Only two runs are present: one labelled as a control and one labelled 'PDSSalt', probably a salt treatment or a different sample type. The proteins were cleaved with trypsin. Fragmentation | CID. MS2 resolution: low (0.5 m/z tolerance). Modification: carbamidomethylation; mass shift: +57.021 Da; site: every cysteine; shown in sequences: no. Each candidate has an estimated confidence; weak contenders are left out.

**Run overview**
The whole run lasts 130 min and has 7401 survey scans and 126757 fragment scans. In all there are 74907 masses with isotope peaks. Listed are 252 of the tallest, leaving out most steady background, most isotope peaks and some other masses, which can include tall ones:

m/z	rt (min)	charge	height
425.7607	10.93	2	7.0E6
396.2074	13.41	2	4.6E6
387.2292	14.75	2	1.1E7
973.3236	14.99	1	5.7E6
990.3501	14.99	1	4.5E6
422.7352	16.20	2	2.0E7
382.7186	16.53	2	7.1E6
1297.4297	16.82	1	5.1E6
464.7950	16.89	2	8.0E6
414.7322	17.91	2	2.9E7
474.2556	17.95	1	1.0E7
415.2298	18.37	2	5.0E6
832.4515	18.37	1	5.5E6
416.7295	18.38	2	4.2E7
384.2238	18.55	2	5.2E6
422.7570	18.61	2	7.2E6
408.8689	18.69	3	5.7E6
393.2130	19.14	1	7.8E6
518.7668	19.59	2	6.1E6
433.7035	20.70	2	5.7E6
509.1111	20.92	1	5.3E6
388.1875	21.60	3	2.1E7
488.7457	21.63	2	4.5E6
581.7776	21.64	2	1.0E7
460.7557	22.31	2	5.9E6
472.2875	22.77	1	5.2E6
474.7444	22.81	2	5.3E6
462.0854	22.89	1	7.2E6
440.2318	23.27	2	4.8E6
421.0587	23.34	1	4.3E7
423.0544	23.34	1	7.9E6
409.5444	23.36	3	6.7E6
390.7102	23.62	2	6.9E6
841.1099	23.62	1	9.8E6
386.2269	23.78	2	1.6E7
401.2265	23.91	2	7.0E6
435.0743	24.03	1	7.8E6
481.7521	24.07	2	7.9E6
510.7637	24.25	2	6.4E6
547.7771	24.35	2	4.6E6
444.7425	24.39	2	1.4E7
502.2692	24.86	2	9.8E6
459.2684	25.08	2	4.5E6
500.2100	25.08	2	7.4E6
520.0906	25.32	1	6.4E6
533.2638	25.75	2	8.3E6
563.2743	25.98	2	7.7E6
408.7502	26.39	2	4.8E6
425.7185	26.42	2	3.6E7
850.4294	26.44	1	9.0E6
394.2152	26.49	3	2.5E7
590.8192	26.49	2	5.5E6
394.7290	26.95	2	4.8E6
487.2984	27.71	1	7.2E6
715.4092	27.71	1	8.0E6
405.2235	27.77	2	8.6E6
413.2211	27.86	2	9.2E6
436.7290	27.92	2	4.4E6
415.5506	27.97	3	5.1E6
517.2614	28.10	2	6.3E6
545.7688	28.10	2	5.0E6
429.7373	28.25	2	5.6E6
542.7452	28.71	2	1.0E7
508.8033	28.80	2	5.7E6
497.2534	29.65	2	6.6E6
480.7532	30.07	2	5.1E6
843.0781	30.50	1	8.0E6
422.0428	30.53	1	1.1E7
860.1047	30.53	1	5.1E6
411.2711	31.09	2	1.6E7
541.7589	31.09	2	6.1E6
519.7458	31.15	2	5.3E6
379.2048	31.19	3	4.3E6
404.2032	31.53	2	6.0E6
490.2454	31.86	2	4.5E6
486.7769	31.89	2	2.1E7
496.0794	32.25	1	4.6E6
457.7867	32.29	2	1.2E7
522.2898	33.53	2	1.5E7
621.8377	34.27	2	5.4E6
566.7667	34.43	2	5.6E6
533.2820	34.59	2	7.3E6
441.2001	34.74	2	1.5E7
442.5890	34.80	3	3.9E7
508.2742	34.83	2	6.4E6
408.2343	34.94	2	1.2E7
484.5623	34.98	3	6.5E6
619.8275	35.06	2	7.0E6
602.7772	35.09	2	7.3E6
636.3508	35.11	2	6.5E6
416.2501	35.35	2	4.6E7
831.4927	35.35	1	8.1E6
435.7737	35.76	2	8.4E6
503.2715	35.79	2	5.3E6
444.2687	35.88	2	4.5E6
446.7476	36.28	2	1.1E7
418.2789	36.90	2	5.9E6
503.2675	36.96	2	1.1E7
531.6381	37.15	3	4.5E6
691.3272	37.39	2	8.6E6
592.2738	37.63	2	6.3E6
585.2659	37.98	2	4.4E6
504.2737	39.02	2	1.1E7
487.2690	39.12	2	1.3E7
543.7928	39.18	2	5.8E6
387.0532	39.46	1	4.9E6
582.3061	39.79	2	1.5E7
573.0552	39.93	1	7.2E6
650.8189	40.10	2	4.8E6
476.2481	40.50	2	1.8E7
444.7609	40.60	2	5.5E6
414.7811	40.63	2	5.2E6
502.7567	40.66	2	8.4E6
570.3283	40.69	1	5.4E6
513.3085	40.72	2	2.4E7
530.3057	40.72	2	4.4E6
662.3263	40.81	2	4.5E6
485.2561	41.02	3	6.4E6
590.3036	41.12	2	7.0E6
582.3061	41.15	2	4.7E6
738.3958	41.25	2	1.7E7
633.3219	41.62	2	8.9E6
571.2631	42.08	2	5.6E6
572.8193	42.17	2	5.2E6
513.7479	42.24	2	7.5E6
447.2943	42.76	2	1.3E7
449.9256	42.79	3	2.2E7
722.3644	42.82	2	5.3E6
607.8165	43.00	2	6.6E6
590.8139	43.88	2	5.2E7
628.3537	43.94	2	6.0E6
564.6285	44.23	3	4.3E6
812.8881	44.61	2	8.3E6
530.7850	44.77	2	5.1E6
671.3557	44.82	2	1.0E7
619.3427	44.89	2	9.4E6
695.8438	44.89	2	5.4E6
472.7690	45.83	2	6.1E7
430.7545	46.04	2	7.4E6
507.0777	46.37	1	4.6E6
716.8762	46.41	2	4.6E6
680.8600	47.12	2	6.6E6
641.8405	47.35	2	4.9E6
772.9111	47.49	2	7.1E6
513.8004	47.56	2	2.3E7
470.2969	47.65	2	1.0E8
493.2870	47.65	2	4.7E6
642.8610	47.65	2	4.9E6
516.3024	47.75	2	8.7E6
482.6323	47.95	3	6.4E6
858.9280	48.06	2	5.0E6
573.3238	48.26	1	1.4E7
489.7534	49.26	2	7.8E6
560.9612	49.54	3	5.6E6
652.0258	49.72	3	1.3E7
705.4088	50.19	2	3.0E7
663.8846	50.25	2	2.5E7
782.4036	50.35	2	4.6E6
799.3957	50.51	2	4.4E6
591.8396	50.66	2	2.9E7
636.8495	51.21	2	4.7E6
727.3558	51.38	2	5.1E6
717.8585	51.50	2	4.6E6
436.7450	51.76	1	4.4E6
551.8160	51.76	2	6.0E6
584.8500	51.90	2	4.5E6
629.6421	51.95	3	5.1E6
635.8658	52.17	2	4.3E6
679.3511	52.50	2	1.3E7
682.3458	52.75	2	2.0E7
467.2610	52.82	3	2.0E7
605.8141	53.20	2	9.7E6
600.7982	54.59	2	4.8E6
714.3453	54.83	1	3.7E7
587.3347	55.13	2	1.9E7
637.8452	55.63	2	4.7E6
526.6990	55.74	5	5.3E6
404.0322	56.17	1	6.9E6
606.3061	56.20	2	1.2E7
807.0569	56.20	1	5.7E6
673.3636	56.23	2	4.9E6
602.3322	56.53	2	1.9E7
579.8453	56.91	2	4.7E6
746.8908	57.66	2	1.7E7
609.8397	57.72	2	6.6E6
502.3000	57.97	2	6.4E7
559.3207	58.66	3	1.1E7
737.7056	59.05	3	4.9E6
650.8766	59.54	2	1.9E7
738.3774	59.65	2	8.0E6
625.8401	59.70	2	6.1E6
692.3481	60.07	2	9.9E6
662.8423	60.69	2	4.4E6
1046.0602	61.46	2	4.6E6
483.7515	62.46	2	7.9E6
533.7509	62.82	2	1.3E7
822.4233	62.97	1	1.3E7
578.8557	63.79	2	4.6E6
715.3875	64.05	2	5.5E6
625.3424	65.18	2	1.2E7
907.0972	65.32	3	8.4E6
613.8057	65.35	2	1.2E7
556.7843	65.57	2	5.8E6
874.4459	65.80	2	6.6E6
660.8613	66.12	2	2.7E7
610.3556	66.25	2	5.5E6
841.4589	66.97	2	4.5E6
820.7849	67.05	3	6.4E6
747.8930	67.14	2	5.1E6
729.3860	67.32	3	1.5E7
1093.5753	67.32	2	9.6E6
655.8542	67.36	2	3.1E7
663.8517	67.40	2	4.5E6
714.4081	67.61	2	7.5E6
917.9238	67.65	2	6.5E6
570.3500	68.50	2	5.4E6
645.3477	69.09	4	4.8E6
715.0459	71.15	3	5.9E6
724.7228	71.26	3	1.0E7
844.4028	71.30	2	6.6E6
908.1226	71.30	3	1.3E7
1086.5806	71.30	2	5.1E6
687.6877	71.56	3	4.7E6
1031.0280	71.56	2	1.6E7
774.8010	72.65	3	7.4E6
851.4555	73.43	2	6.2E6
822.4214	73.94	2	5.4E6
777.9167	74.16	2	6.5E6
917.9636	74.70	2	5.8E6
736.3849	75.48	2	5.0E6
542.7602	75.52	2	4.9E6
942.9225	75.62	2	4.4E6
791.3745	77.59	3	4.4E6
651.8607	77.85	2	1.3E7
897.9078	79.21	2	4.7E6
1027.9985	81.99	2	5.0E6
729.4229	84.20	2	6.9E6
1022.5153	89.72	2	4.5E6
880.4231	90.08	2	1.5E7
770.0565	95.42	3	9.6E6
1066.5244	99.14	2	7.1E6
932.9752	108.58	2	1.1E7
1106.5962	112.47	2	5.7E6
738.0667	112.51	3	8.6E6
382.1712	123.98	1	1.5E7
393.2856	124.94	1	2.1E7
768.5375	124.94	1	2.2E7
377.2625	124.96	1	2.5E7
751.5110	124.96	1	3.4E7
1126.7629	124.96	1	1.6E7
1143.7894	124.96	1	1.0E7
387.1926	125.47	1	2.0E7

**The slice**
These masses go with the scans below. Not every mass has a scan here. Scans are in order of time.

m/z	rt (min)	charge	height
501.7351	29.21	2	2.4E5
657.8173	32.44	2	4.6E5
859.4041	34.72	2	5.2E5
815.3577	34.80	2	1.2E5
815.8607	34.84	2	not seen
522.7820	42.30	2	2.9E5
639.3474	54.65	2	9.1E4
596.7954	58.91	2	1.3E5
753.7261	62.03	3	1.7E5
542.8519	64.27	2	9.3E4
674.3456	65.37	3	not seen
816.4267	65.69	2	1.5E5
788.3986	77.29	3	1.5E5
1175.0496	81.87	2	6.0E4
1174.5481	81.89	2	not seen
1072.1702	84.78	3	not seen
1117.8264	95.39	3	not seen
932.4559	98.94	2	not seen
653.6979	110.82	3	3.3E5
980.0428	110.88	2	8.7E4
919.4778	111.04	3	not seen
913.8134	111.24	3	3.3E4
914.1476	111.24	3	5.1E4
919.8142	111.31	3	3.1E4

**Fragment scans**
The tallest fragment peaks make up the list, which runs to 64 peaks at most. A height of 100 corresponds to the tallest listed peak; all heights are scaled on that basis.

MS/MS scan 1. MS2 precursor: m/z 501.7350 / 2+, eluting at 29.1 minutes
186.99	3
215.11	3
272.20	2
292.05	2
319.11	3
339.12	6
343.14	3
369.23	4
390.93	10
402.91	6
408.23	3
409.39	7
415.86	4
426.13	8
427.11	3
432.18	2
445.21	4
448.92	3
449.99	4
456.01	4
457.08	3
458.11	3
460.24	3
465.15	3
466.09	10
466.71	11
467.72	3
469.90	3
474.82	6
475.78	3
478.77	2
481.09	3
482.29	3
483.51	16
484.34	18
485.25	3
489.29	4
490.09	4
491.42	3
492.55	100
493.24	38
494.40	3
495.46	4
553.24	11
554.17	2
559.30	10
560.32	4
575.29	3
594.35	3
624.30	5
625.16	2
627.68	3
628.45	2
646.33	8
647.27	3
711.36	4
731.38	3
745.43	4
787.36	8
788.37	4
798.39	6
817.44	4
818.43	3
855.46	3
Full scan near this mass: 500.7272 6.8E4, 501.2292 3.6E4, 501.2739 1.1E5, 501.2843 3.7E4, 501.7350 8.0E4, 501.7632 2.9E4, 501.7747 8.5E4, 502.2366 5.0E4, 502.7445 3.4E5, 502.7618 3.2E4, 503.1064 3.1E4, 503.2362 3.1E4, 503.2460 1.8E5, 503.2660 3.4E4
Suggested sequence: FGSSASFGSR
Confidence: confident, 99%
Ion assignments: 319.11 y_3 +GSR, 466.09 y_4 +F, 553.24 y_5 +S, 624.30 y_6 +A, 711.36 y_7 +S, 798.39 y_8 +S, 855.46 y_9 +G, 292.05 b_3 +FGS, 390.93 y_8-H2O++, 186.99 b_2-H2O, 432.18 b_5-H2O, 492.55 parent-H2O++, 554.17 y_5 isotope, 625.16 y_6 isotope

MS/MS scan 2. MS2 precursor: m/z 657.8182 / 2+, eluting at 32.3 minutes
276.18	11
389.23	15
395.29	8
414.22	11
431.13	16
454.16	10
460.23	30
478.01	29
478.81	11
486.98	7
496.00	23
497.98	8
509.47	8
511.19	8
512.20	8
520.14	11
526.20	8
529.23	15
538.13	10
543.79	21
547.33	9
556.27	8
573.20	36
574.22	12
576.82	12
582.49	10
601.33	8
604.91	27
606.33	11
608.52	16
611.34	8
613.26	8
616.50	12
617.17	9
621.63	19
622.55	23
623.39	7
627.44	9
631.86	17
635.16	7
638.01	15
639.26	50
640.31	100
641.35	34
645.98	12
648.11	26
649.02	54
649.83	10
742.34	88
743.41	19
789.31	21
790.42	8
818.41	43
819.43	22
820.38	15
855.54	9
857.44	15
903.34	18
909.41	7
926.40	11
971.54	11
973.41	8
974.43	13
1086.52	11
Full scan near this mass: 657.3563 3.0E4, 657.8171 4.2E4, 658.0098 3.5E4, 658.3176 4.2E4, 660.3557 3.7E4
Suggested sequence: IDDNDPNAALTR
Confidence: confident, 99%
Ion assignments: 276.18 y_2 +TR, 389.23 y_3 +L, 460.23 y_4 +A, 742.34 y_7 +PNA, 857.44 y_8 +D, 971.54 y_9 +N, 1086.52 y_10 +D, 543.79 y_10++, 601.33 y_11++ +D, 573.20 b_5, 926.40 b_9, 556.27 b_5-NH3, 909.41 b_9-NH3, 649.02 parent-H2O++, 574.22 b_5 isotope, 743.41 y_7 isotope

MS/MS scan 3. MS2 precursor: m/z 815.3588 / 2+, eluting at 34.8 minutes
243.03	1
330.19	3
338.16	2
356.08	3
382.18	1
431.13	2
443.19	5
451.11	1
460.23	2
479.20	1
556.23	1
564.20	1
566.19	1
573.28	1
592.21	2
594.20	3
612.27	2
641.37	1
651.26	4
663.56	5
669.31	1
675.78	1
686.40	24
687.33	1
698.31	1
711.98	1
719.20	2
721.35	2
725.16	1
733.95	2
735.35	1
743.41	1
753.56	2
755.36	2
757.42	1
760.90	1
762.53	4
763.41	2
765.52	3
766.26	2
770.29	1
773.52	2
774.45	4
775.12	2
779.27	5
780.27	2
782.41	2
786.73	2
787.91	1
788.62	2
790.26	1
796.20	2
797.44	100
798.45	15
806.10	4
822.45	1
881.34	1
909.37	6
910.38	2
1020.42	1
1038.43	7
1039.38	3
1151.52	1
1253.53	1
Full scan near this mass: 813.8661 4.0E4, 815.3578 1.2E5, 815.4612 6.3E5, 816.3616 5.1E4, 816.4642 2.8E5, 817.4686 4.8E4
Suggested sequence: YAEDIESGSSDVETK
Confidence: fairly confident, 90%
Ion assignments: 909.37 y_9, 1038.43 y_10 +E, 592.21 b_5, 1039.38 b_10, 910.38 y_9 isotope

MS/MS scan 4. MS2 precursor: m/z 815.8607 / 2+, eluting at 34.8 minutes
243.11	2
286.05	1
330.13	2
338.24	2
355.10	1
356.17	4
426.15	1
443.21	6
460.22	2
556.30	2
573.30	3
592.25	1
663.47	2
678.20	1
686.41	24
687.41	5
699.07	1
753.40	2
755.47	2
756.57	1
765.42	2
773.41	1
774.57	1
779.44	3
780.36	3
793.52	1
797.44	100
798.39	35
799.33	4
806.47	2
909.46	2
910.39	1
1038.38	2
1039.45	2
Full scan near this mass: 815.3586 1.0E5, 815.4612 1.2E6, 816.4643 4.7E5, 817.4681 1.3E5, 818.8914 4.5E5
Suggested sequence: YAEDIESGSSDVETK at M+1
Confidence: fairly confident, 85%
Lower-ranked matches: none of these, doubtful, 15%
Ion assignments: 1038.38 y_10, 573.30 y_5-H2O

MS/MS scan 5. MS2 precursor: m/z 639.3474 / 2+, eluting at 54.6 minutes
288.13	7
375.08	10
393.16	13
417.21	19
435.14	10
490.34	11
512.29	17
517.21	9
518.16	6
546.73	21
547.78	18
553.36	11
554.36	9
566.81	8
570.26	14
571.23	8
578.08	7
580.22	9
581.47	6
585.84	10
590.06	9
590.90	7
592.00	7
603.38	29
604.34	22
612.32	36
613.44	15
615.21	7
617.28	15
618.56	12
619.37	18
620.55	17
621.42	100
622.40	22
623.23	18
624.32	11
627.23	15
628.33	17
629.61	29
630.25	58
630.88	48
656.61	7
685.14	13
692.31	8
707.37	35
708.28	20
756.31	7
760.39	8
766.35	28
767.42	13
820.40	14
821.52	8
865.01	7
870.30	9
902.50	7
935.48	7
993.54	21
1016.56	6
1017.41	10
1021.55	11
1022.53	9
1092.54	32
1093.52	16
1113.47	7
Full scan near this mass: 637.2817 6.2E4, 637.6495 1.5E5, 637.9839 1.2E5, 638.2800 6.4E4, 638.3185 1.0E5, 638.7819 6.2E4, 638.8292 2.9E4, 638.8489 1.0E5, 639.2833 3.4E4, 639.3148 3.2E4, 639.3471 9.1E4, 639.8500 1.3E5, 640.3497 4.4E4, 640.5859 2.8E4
Suggested sequence: AIASNIDANFLK at M+1
Confidence: fairly confident, 90%
Lower-ranked matches: GQVNLFETTIR, doubtful, 5%
Another sequence also explains some of the peaks.
Ion assignments for the leading candidate: 707.37 y_6, 820.40 y_7 +I, 1021.55 y_9 +SN, 1092.54 y_10 +A, 603.38 y_11++ +I, 570.26 b_6, 756.31 b_8 +DA, 870.30 b_9 +N, 1017.41 b_10 +F, 553.36 b_6-NH3, 1113.47 b_11-NH3, 630.25 parent-H2O++, 708.28 y_6 isotope, 821.52 y_7 isotope, 1022.53 y_9 isotope, 1093.52 y_10 isotope

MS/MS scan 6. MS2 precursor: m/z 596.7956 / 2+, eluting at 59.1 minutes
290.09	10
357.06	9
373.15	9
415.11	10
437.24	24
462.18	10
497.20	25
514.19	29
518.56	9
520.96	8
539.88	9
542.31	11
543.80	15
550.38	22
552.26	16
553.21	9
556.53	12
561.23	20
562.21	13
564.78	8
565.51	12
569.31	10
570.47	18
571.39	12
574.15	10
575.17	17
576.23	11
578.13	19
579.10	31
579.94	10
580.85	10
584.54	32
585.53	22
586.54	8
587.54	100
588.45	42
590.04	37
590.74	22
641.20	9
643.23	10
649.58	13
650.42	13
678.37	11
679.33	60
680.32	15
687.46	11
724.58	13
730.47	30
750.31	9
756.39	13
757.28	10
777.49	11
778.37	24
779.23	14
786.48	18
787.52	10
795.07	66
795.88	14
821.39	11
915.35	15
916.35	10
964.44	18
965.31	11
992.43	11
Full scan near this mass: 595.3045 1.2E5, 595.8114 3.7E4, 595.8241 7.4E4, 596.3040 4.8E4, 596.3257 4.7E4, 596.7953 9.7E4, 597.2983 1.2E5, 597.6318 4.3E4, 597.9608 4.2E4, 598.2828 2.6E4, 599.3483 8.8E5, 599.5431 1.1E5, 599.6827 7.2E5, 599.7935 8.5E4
Suggested sequence: LDDAVELFDR
Confidence: confident, 99%
Ion assignments: 290.09 y_2 +DR, 437.24 y_3 +F, 550.38 y_4 +L, 679.33 y_5 +E, 778.37 y_6 +V, 964.44 y_8 +DA, 415.11 b_4, 514.19 b_5 +V, 643.23 b_6 +E, 756.39 b_7 +L, 587.54 parent-H2O++, 680.32 y_5 isotope, 779.23 y_6 isotope, 965.31 y_8 isotope

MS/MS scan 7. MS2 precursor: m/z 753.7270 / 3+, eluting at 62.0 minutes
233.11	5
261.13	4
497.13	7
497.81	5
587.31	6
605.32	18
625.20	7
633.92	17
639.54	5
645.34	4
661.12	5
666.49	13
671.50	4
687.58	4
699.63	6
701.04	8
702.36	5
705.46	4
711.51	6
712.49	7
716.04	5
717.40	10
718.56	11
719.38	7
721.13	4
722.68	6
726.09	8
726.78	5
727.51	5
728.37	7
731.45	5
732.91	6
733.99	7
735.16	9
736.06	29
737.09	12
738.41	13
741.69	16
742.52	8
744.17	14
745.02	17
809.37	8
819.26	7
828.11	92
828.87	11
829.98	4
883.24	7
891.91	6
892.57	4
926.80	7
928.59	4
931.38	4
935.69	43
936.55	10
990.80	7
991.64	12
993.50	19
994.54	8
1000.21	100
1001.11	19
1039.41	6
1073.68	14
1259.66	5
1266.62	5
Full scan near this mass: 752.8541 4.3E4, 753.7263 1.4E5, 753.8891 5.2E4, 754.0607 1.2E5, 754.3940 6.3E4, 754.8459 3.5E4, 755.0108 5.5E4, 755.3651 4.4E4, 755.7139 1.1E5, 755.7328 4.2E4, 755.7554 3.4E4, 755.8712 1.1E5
Suggested sequence: IFESQPLLHSNPSALSEYVK
Confidence: confident, 99%
Ion assignments: 738.41 y_6, 993.50 y_9 +PSA, 666.49 y_12++ +HSN, 828.11 y_15++ +PLL, 891.91 y_16++ +Q, 935.69 y_17++ +S, 1000.21 y_18++ +E, 1073.68 y_19++ +F, 261.13 b_2 +IF, 605.32 b_5 +ESQ, 702.36 b_6 +P, 928.59 b_8 +LL, 1266.62 b_11 +HSN, 633.92 b_11++, 726.09 b_13++ +PS, 587.31 b_5-H2O, 233.11 a_2, 994.54 y_9 isotope

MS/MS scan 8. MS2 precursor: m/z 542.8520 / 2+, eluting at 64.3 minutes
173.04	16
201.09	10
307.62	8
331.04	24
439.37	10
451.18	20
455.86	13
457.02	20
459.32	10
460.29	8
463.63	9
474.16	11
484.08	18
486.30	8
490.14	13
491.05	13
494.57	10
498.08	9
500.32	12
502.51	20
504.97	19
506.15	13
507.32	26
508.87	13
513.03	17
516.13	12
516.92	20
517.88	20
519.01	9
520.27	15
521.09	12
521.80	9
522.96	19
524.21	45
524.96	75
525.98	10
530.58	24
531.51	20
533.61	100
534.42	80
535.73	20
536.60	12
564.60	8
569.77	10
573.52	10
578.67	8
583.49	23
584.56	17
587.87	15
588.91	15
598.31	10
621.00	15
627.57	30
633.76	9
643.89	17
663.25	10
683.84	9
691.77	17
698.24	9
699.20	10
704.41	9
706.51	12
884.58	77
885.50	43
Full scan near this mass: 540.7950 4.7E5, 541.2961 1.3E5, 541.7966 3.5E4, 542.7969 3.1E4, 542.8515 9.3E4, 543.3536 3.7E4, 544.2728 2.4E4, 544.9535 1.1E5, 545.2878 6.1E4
Suggested sequence: not identified

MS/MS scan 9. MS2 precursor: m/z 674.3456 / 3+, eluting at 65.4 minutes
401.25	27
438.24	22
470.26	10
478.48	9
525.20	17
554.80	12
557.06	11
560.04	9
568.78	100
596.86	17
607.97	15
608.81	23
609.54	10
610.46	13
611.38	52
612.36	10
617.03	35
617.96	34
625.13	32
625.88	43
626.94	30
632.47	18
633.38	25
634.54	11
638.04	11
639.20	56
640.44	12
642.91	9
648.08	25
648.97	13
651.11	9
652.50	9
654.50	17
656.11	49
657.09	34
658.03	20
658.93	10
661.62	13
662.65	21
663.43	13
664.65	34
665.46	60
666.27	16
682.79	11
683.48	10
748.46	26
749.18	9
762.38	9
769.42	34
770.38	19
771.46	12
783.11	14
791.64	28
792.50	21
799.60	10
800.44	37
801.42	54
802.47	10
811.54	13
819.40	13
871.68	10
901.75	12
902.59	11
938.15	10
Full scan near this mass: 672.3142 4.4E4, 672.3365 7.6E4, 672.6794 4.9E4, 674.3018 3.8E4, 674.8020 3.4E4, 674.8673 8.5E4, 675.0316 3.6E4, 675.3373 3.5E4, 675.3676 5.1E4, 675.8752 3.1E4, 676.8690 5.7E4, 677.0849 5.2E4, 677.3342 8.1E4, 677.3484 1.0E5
Suggested sequence: GLRPDVYTYSVIMSGYAK at M+1
Confidence: confident, 99%
Ion assignments: 438.24 y_4, 525.20 y_5 +S, 656.11 y_6 +M, 769.42 y_7 +I, 478.48 y_9++ +SV, 560.04 y_10++ +Y, 801.42 b_7, 748.46 b_13++, 770.38 y_7 isotope, 802.47 b_7 isotope

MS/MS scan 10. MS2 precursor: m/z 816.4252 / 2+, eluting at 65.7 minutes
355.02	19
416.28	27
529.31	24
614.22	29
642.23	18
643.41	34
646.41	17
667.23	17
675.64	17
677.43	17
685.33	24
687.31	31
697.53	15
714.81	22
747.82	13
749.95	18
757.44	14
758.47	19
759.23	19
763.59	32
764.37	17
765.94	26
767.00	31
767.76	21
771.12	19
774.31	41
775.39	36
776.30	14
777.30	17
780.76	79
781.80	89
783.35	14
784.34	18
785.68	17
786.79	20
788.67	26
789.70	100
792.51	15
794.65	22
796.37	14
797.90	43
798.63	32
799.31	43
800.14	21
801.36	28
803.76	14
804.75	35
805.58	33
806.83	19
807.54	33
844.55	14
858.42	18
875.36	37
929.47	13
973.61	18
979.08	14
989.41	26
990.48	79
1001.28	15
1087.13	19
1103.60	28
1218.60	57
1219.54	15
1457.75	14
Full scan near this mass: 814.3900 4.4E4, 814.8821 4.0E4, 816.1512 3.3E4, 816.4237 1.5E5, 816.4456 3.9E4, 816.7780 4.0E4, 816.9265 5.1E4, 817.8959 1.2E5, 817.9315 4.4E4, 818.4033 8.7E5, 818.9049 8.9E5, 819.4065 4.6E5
Suggested sequence: VSGGIDLDTMNIIQR
Confidence: confident, 99%
Ion assignments: 416.28 y_3 +IQR, 643.41 y_5 +NI, 774.31 y_6 +M, 875.36 y_7 +T, 990.48 y_8 +D, 1103.60 y_9 +L, 1218.60 y_10 +D, 767.00 y_14++, 642.23 b_7, 858.42 b_9 +DT, 989.41 b_10 +M, 1457.75 b_14, 529.31 y_4 or b_6, 757.44 b_8 or y_6-NH3, 807.54 parent-H2O++, 1219.54 y_10 isotope

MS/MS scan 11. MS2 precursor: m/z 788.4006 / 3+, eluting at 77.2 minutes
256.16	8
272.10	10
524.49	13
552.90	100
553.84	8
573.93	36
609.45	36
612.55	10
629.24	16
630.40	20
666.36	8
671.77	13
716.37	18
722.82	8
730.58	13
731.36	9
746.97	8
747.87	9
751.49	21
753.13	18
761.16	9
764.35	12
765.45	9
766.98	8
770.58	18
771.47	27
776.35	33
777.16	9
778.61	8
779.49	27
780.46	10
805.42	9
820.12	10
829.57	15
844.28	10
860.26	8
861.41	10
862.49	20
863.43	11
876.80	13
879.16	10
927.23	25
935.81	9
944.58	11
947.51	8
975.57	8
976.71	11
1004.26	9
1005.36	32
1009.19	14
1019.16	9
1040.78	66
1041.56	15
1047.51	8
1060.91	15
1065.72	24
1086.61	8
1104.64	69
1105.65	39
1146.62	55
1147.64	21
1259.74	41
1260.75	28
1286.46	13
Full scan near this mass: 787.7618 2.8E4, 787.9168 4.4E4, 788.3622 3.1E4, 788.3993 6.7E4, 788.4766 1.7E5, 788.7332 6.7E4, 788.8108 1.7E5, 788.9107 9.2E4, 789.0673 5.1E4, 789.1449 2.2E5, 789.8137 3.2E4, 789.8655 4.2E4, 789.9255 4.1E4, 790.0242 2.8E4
Suggested sequence: DKELADATQSLSELGSELEISK
Confidence: fairly confident, 90%
Ion assignments: 805.42 y_7, 862.49 y_8 +G, 975.57 y_9 +L, 1104.64 y_10 +E, 552.90 y_10++, 1060.91 y_20++, 1259.74 b_12, 630.40 b_12++, 1009.19 b_19++, 1065.72 b_20++ +I, 1086.61 y_10-H2O, 879.16 b_17-H2O++, 751.49 b_14++ or y_14-H2O++, 944.58 b_18++ or a_9, 863.43 y_8 isotope, 1105.65 y_10 isotope, 1260.75 b_12 isotope

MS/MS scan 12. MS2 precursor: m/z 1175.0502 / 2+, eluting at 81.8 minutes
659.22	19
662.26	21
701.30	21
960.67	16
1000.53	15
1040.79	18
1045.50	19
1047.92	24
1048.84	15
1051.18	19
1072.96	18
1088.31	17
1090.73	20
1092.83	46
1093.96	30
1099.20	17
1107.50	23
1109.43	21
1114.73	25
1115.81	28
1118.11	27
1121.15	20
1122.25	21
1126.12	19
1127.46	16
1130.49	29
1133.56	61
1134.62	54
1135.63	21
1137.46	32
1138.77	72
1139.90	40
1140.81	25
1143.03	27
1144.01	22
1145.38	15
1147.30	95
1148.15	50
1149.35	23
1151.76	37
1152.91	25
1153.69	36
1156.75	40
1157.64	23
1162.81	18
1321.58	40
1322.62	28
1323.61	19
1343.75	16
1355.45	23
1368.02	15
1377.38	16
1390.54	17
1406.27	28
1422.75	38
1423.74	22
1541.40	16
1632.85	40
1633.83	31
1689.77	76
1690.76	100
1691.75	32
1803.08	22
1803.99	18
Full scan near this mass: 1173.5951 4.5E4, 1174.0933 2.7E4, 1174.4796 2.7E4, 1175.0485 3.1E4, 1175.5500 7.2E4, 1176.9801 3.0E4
Suggested sequence: GSDGNDIGPITGTYWIYMYPK at M+1
Confidence: leaning, 70%
Lower-ranked matches: none of these, doubtful, 30%
Ion assignments: 701.30 y_5, 1000.53 y_7 +WI, 1321.58 y_10 +GTY, 1422.75 y_11 +T, 1632.85 y_13 +PI, 1689.77 y_14 +G, 1803.08 y_15 +I, 659.22 b_7, 1322.62 y_10 isotope, 1423.74 y_11 isotope, 1633.83 y_13 isotope, 1803.99 y_15 isotope

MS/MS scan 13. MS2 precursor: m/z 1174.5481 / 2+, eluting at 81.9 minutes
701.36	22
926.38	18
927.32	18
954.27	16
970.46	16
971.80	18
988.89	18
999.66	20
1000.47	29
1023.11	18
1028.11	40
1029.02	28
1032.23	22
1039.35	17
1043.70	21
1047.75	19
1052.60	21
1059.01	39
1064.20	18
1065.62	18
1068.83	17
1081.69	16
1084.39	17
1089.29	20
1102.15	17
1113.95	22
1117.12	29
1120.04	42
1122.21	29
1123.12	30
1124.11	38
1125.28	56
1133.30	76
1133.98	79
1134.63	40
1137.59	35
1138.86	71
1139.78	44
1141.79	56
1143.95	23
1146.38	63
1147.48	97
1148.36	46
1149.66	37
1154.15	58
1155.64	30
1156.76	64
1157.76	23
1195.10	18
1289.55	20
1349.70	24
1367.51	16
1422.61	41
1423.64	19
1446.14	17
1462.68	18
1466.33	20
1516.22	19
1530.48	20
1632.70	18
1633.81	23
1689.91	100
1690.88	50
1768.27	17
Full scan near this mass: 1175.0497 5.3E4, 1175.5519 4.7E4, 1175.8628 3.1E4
Suggested sequence: GSDGNDIGPITGTYWIYMYPK
Confidence: fairly confident, 90%
Ion assignments: 701.36 y_5, 1000.47 y_7 +WI, 1422.61 y_11, 1632.70 y_13 +PI, 1689.91 y_14 +G, 926.38 b_10, 1084.39 b_12 +TG, 1423.64 y_11 isotope, 1633.81 y_13 isotope, 1690.88 y_14 isotope

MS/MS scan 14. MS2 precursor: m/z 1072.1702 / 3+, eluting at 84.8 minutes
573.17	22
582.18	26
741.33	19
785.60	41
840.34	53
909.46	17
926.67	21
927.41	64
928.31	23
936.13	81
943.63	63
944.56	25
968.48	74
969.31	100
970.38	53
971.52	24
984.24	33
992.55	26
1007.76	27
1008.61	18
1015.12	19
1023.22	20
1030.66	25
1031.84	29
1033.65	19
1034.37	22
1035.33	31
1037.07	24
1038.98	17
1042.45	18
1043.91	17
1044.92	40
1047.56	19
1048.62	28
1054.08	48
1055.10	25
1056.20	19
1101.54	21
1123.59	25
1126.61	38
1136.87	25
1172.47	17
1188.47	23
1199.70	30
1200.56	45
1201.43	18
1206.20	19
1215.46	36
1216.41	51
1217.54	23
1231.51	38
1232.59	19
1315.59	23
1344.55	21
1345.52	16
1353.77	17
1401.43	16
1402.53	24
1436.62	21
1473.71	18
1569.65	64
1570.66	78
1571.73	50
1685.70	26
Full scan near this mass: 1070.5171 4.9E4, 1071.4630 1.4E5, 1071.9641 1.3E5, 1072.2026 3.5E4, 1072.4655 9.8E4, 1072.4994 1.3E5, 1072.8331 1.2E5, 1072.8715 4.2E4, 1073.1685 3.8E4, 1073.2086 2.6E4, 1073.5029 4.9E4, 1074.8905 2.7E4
Suggested sequence: MVAVQSNNVSAVNEALNELYVEEEDYER
Confidence: fairly confident, 90%
Ion assignments: 582.18 y_4, 840.34 y_6 +EE, 969.31 y_7 +E, 1231.51 y_9 +YV, 1344.55 y_10 +L, 1473.71 y_11 +E, 1136.87 y_19++, 1101.54 b_11, 1200.56 b_12 +V, 936.13 b_18++, 992.55 b_19++ +L, 1123.59 b_21++ +YV, 1569.65 y_12-H2O, 1570.66 y_12-NH3, 1048.62 y_17-H2O++, 970.38 y_7 isotope, 1201.43 b_12 isotope, 1232.59 y_9 isotope, 1345.52 y_10 isotope, 1571.73 y_12-NH3 isotope

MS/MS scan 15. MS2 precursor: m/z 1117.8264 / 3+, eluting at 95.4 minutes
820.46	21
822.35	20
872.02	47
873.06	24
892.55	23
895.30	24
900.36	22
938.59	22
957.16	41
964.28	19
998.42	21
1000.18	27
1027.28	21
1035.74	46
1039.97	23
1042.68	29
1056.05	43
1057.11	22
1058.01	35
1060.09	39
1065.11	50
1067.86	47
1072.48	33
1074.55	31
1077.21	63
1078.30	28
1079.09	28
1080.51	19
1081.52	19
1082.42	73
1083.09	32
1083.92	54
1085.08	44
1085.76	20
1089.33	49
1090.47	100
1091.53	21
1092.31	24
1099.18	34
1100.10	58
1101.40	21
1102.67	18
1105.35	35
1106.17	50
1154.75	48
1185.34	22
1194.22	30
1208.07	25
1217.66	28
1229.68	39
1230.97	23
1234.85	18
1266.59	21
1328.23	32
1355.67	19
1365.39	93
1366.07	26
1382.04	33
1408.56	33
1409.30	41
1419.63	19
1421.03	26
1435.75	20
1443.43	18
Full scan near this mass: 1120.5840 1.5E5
Suggested sequence: no reliable match

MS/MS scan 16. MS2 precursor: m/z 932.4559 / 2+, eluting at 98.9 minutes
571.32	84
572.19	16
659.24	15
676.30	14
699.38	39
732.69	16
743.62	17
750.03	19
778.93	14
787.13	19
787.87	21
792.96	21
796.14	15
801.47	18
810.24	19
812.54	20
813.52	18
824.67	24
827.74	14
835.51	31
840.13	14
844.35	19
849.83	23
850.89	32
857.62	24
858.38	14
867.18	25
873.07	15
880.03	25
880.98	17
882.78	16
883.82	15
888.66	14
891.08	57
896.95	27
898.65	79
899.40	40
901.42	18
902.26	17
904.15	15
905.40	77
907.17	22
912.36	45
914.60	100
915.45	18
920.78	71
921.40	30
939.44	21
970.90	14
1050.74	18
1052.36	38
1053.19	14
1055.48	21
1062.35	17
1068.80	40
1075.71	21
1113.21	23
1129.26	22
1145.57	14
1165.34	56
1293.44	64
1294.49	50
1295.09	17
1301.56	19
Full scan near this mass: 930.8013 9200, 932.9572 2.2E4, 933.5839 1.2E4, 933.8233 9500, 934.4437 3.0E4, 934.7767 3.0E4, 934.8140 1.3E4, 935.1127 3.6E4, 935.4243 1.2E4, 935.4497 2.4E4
Suggested sequence: DFVDSMDEILQPLVDK
Confidence: fairly confident, 90%
Ion assignments: 571.32 y_5, 699.38 y_6 +Q, 812.54 y_7 +L, 801.47 y_14++, 810.24 b_7, 1052.36 b_9 +EI, 1165.34 b_10 +L, 1293.44 b_11 +Q, 572.19 y_5 isotope, 1053.19 b_9 isotope, 1294.49 b_11 isotope

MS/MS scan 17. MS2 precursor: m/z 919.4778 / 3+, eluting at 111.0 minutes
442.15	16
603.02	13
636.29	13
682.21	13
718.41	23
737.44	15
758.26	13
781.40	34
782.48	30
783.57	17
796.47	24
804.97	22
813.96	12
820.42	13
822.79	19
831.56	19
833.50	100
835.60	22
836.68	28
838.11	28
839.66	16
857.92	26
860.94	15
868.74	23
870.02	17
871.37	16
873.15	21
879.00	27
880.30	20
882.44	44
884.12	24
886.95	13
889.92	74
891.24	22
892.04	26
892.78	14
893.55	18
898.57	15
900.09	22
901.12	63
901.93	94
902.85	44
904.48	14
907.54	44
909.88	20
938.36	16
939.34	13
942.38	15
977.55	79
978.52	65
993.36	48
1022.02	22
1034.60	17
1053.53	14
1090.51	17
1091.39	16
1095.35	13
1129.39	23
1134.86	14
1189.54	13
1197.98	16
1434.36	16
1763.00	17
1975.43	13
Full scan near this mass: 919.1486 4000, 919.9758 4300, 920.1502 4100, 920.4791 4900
Suggested sequence: MVMPGDNVTAIFELM[+15.9949]LPVPLEPGLR at M+1
Confidence: fairly confident, 85%
Lower-ranked matches: none of these, doubtful, 15%
Ion assignments: 442.15 y_4, 781.40 y_7 +PLE, 880.30 y_8 +V, 977.55 y_9 +P, 1090.51 y_10 +L, 813.96 y_14++, 1197.98 y_22++, 1129.39 b_11, 833.50 b_15++, 889.92 b_16++ +L, 938.36 b_17++ +P, 804.97 y_14-H2O++

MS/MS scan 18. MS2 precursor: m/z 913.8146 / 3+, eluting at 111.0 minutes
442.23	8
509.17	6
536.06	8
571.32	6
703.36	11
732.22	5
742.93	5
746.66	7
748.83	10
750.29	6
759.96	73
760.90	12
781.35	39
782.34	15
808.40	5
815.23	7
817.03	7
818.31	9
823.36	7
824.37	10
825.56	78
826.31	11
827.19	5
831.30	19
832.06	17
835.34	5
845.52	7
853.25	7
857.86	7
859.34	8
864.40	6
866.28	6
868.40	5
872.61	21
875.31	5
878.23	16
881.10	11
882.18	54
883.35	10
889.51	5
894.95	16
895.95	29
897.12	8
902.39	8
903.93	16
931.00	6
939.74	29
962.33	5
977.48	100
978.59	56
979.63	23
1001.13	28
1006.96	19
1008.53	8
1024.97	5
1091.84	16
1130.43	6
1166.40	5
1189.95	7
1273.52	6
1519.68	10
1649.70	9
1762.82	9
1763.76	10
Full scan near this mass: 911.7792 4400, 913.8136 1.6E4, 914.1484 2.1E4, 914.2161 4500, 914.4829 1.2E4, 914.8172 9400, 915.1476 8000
Suggested sequence: MVMPGDNVTAIFELMLPVPLEPGLR
Confidence: fairly confident, 90%
Ion assignments: 442.23 y_4, 571.32 y_5 +E, 781.35 y_7 +PL, 977.48 y_9 +PV, 703.36 b_13++, 759.96 b_14++ +L, 1649.70 b_15 +M, 825.56 b_15++, 1762.82 b_16 +L, 882.18 b_16++, 939.74 y_17-H2O++, 826.31 b_8-H2O, 782.34 y_7 isotope, 827.19 b_8-H2O isotope, 978.59 y_9 isotope, 1763.76 b_16 isotope

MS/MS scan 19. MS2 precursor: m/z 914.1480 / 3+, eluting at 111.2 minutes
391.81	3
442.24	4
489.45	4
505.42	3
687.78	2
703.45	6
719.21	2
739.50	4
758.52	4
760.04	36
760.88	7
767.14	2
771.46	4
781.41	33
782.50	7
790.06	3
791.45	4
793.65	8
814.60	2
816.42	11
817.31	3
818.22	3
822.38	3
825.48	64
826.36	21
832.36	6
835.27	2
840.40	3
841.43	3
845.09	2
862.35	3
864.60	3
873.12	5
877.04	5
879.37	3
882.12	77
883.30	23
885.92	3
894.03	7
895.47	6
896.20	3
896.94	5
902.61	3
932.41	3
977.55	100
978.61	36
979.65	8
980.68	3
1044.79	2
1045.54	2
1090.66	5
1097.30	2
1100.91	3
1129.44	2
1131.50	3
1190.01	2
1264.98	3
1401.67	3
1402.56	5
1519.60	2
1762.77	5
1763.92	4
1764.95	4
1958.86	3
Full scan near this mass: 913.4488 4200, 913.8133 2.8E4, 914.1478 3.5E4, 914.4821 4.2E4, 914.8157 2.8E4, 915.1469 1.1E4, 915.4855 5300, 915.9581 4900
Suggested sequence: MVMPGDNVTAIFELMLPVPLEPGLR at M+1
Confidence: fairly confident, 90%
Ion assignments: 442.24 y_4, 781.41 y_7 +PLE, 977.55 y_9 +PV, 489.45 y_9++, 1090.66 y_10 +L, 1129.44 b_11, 703.45 b_13++ +FE, 760.04 b_14++ +L, 825.48 b_15++ +M, 1762.77 b_16 +L, 882.12 b_16++, 1958.86 b_18 +PV, 816.42 b_15-H2O++ or a_8, 782.50 y_7 isotope, 978.61 y_9 isotope, 1763.92 b_16 isotope

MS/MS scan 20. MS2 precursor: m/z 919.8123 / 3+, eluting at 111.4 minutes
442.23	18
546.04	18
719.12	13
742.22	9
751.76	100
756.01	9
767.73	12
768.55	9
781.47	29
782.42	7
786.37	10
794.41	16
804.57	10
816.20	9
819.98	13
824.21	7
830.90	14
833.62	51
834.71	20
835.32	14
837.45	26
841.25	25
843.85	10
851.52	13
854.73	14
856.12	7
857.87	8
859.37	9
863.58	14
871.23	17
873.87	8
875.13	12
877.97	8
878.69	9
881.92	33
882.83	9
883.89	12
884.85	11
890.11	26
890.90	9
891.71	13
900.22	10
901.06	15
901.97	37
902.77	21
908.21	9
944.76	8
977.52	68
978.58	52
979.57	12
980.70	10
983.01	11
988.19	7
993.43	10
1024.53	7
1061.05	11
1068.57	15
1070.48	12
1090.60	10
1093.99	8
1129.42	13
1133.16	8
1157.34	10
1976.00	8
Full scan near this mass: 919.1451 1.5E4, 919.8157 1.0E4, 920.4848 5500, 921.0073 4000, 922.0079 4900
Suggested sequence: MVMPGDNVTAIFELM[+15.9949]LPVPLEPGLR at M+2
Confidence: tentative, 40%
Lower-ranked matches: M[+15.9949]VMPGDNVTAIFELMLPVPLEPGLR at M+2, doubtful, 10%; MVM[+15.9949]PGDNVTAIFELMLPVPLEPGLR at M+2, doubtful, 5%; none of these, tentative, 45%
The peaks do not settle the modification site.
Ion assignments for the leading candidate: 442.23 y_4, 781.47 y_7 +PLE, 977.52 y_9 +PV, 1090.60 y_10 +L, 546.04 y_10++, 1129.42 b_11, 833.62 b_15++, 890.11 b_16++ +L, 988.19 b_18++ +PV, 824.21 b_15-H2O++, 782.42 y_7 isotope, 978.58 y_9 isotope

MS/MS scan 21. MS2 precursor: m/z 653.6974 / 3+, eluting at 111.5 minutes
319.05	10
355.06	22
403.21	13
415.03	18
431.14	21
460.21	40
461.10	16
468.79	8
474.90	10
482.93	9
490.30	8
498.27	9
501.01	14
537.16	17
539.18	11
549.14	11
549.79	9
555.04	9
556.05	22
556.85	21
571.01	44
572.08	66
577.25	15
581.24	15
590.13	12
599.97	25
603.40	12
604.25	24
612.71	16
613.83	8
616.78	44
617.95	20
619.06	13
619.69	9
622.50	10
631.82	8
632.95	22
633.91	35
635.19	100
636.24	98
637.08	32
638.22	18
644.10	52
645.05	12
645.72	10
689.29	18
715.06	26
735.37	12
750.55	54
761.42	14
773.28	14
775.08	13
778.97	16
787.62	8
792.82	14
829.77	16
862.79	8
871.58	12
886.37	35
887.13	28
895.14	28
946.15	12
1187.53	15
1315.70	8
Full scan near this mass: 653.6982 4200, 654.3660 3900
Suggested sequence: AVLEYLAAELLELAGNAAK
Confidence: fairly confident, 90%
Ion assignments: 403.21 y_4, 460.21 y_5 +G, 644.10 y_7 +LA, 773.28 y_8 +E, 886.37 y_9 +L, 895.14 y_17++, 689.29 b_6, 537.16 b_10++, 1315.70 b_12 +LE, 715.06 b_13++ +L, 750.55 b_14++ +A, 778.97 b_15++ +G, 871.58 b_17++ +NA, 461.10 y_5 isotope, 645.05 y_7 isotope

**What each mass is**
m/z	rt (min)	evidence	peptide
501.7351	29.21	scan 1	FGSSASFGSR
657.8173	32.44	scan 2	IDDNDPNAALTR
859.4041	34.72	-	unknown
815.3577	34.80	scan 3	YAEDIESGSSDVETK
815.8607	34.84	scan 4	YAEDIESGSSDVETK at M+1
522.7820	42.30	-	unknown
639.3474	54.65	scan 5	AIASNIDANFLK at M+1
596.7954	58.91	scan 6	LDDAVELFDR
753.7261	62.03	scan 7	IFESQPLLHSNPSALSEYVK
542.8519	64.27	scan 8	unknown
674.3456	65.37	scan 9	GLRPDVYTYSVIMSGYAK at M+1
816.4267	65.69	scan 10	VSGGIDLDTMNIIQR
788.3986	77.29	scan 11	DKELADATQSLSELGSELEISK
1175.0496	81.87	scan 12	GSDGNDIGPITGTYWIYMYPK at M+1 (uncertain)
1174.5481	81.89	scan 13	GSDGNDIGPITGTYWIYMYPK
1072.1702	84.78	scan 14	MVAVQSNNVSAVNEALNELYVEEEDYER
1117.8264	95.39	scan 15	unknown
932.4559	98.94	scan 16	DFVDSMDEILQPLVDK
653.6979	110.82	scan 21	AVLEYLAAELLELAGNAAK
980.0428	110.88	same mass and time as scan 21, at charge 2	AVLEYLAAELLELAGNAAK
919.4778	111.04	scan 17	MVMPGDNVTAIFELM[+15.9949]LPVPLEPGLR at M+1
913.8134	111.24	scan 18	MVMPGDNVTAIFELMLPVPLEPGLR
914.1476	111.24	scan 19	MVMPGDNVTAIFELMLPVPLEPGLR at M+1
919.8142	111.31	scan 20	MVMPGDNVTAIFELM[+15.9949]LPVPLEPGLR at M+2 (only a guess)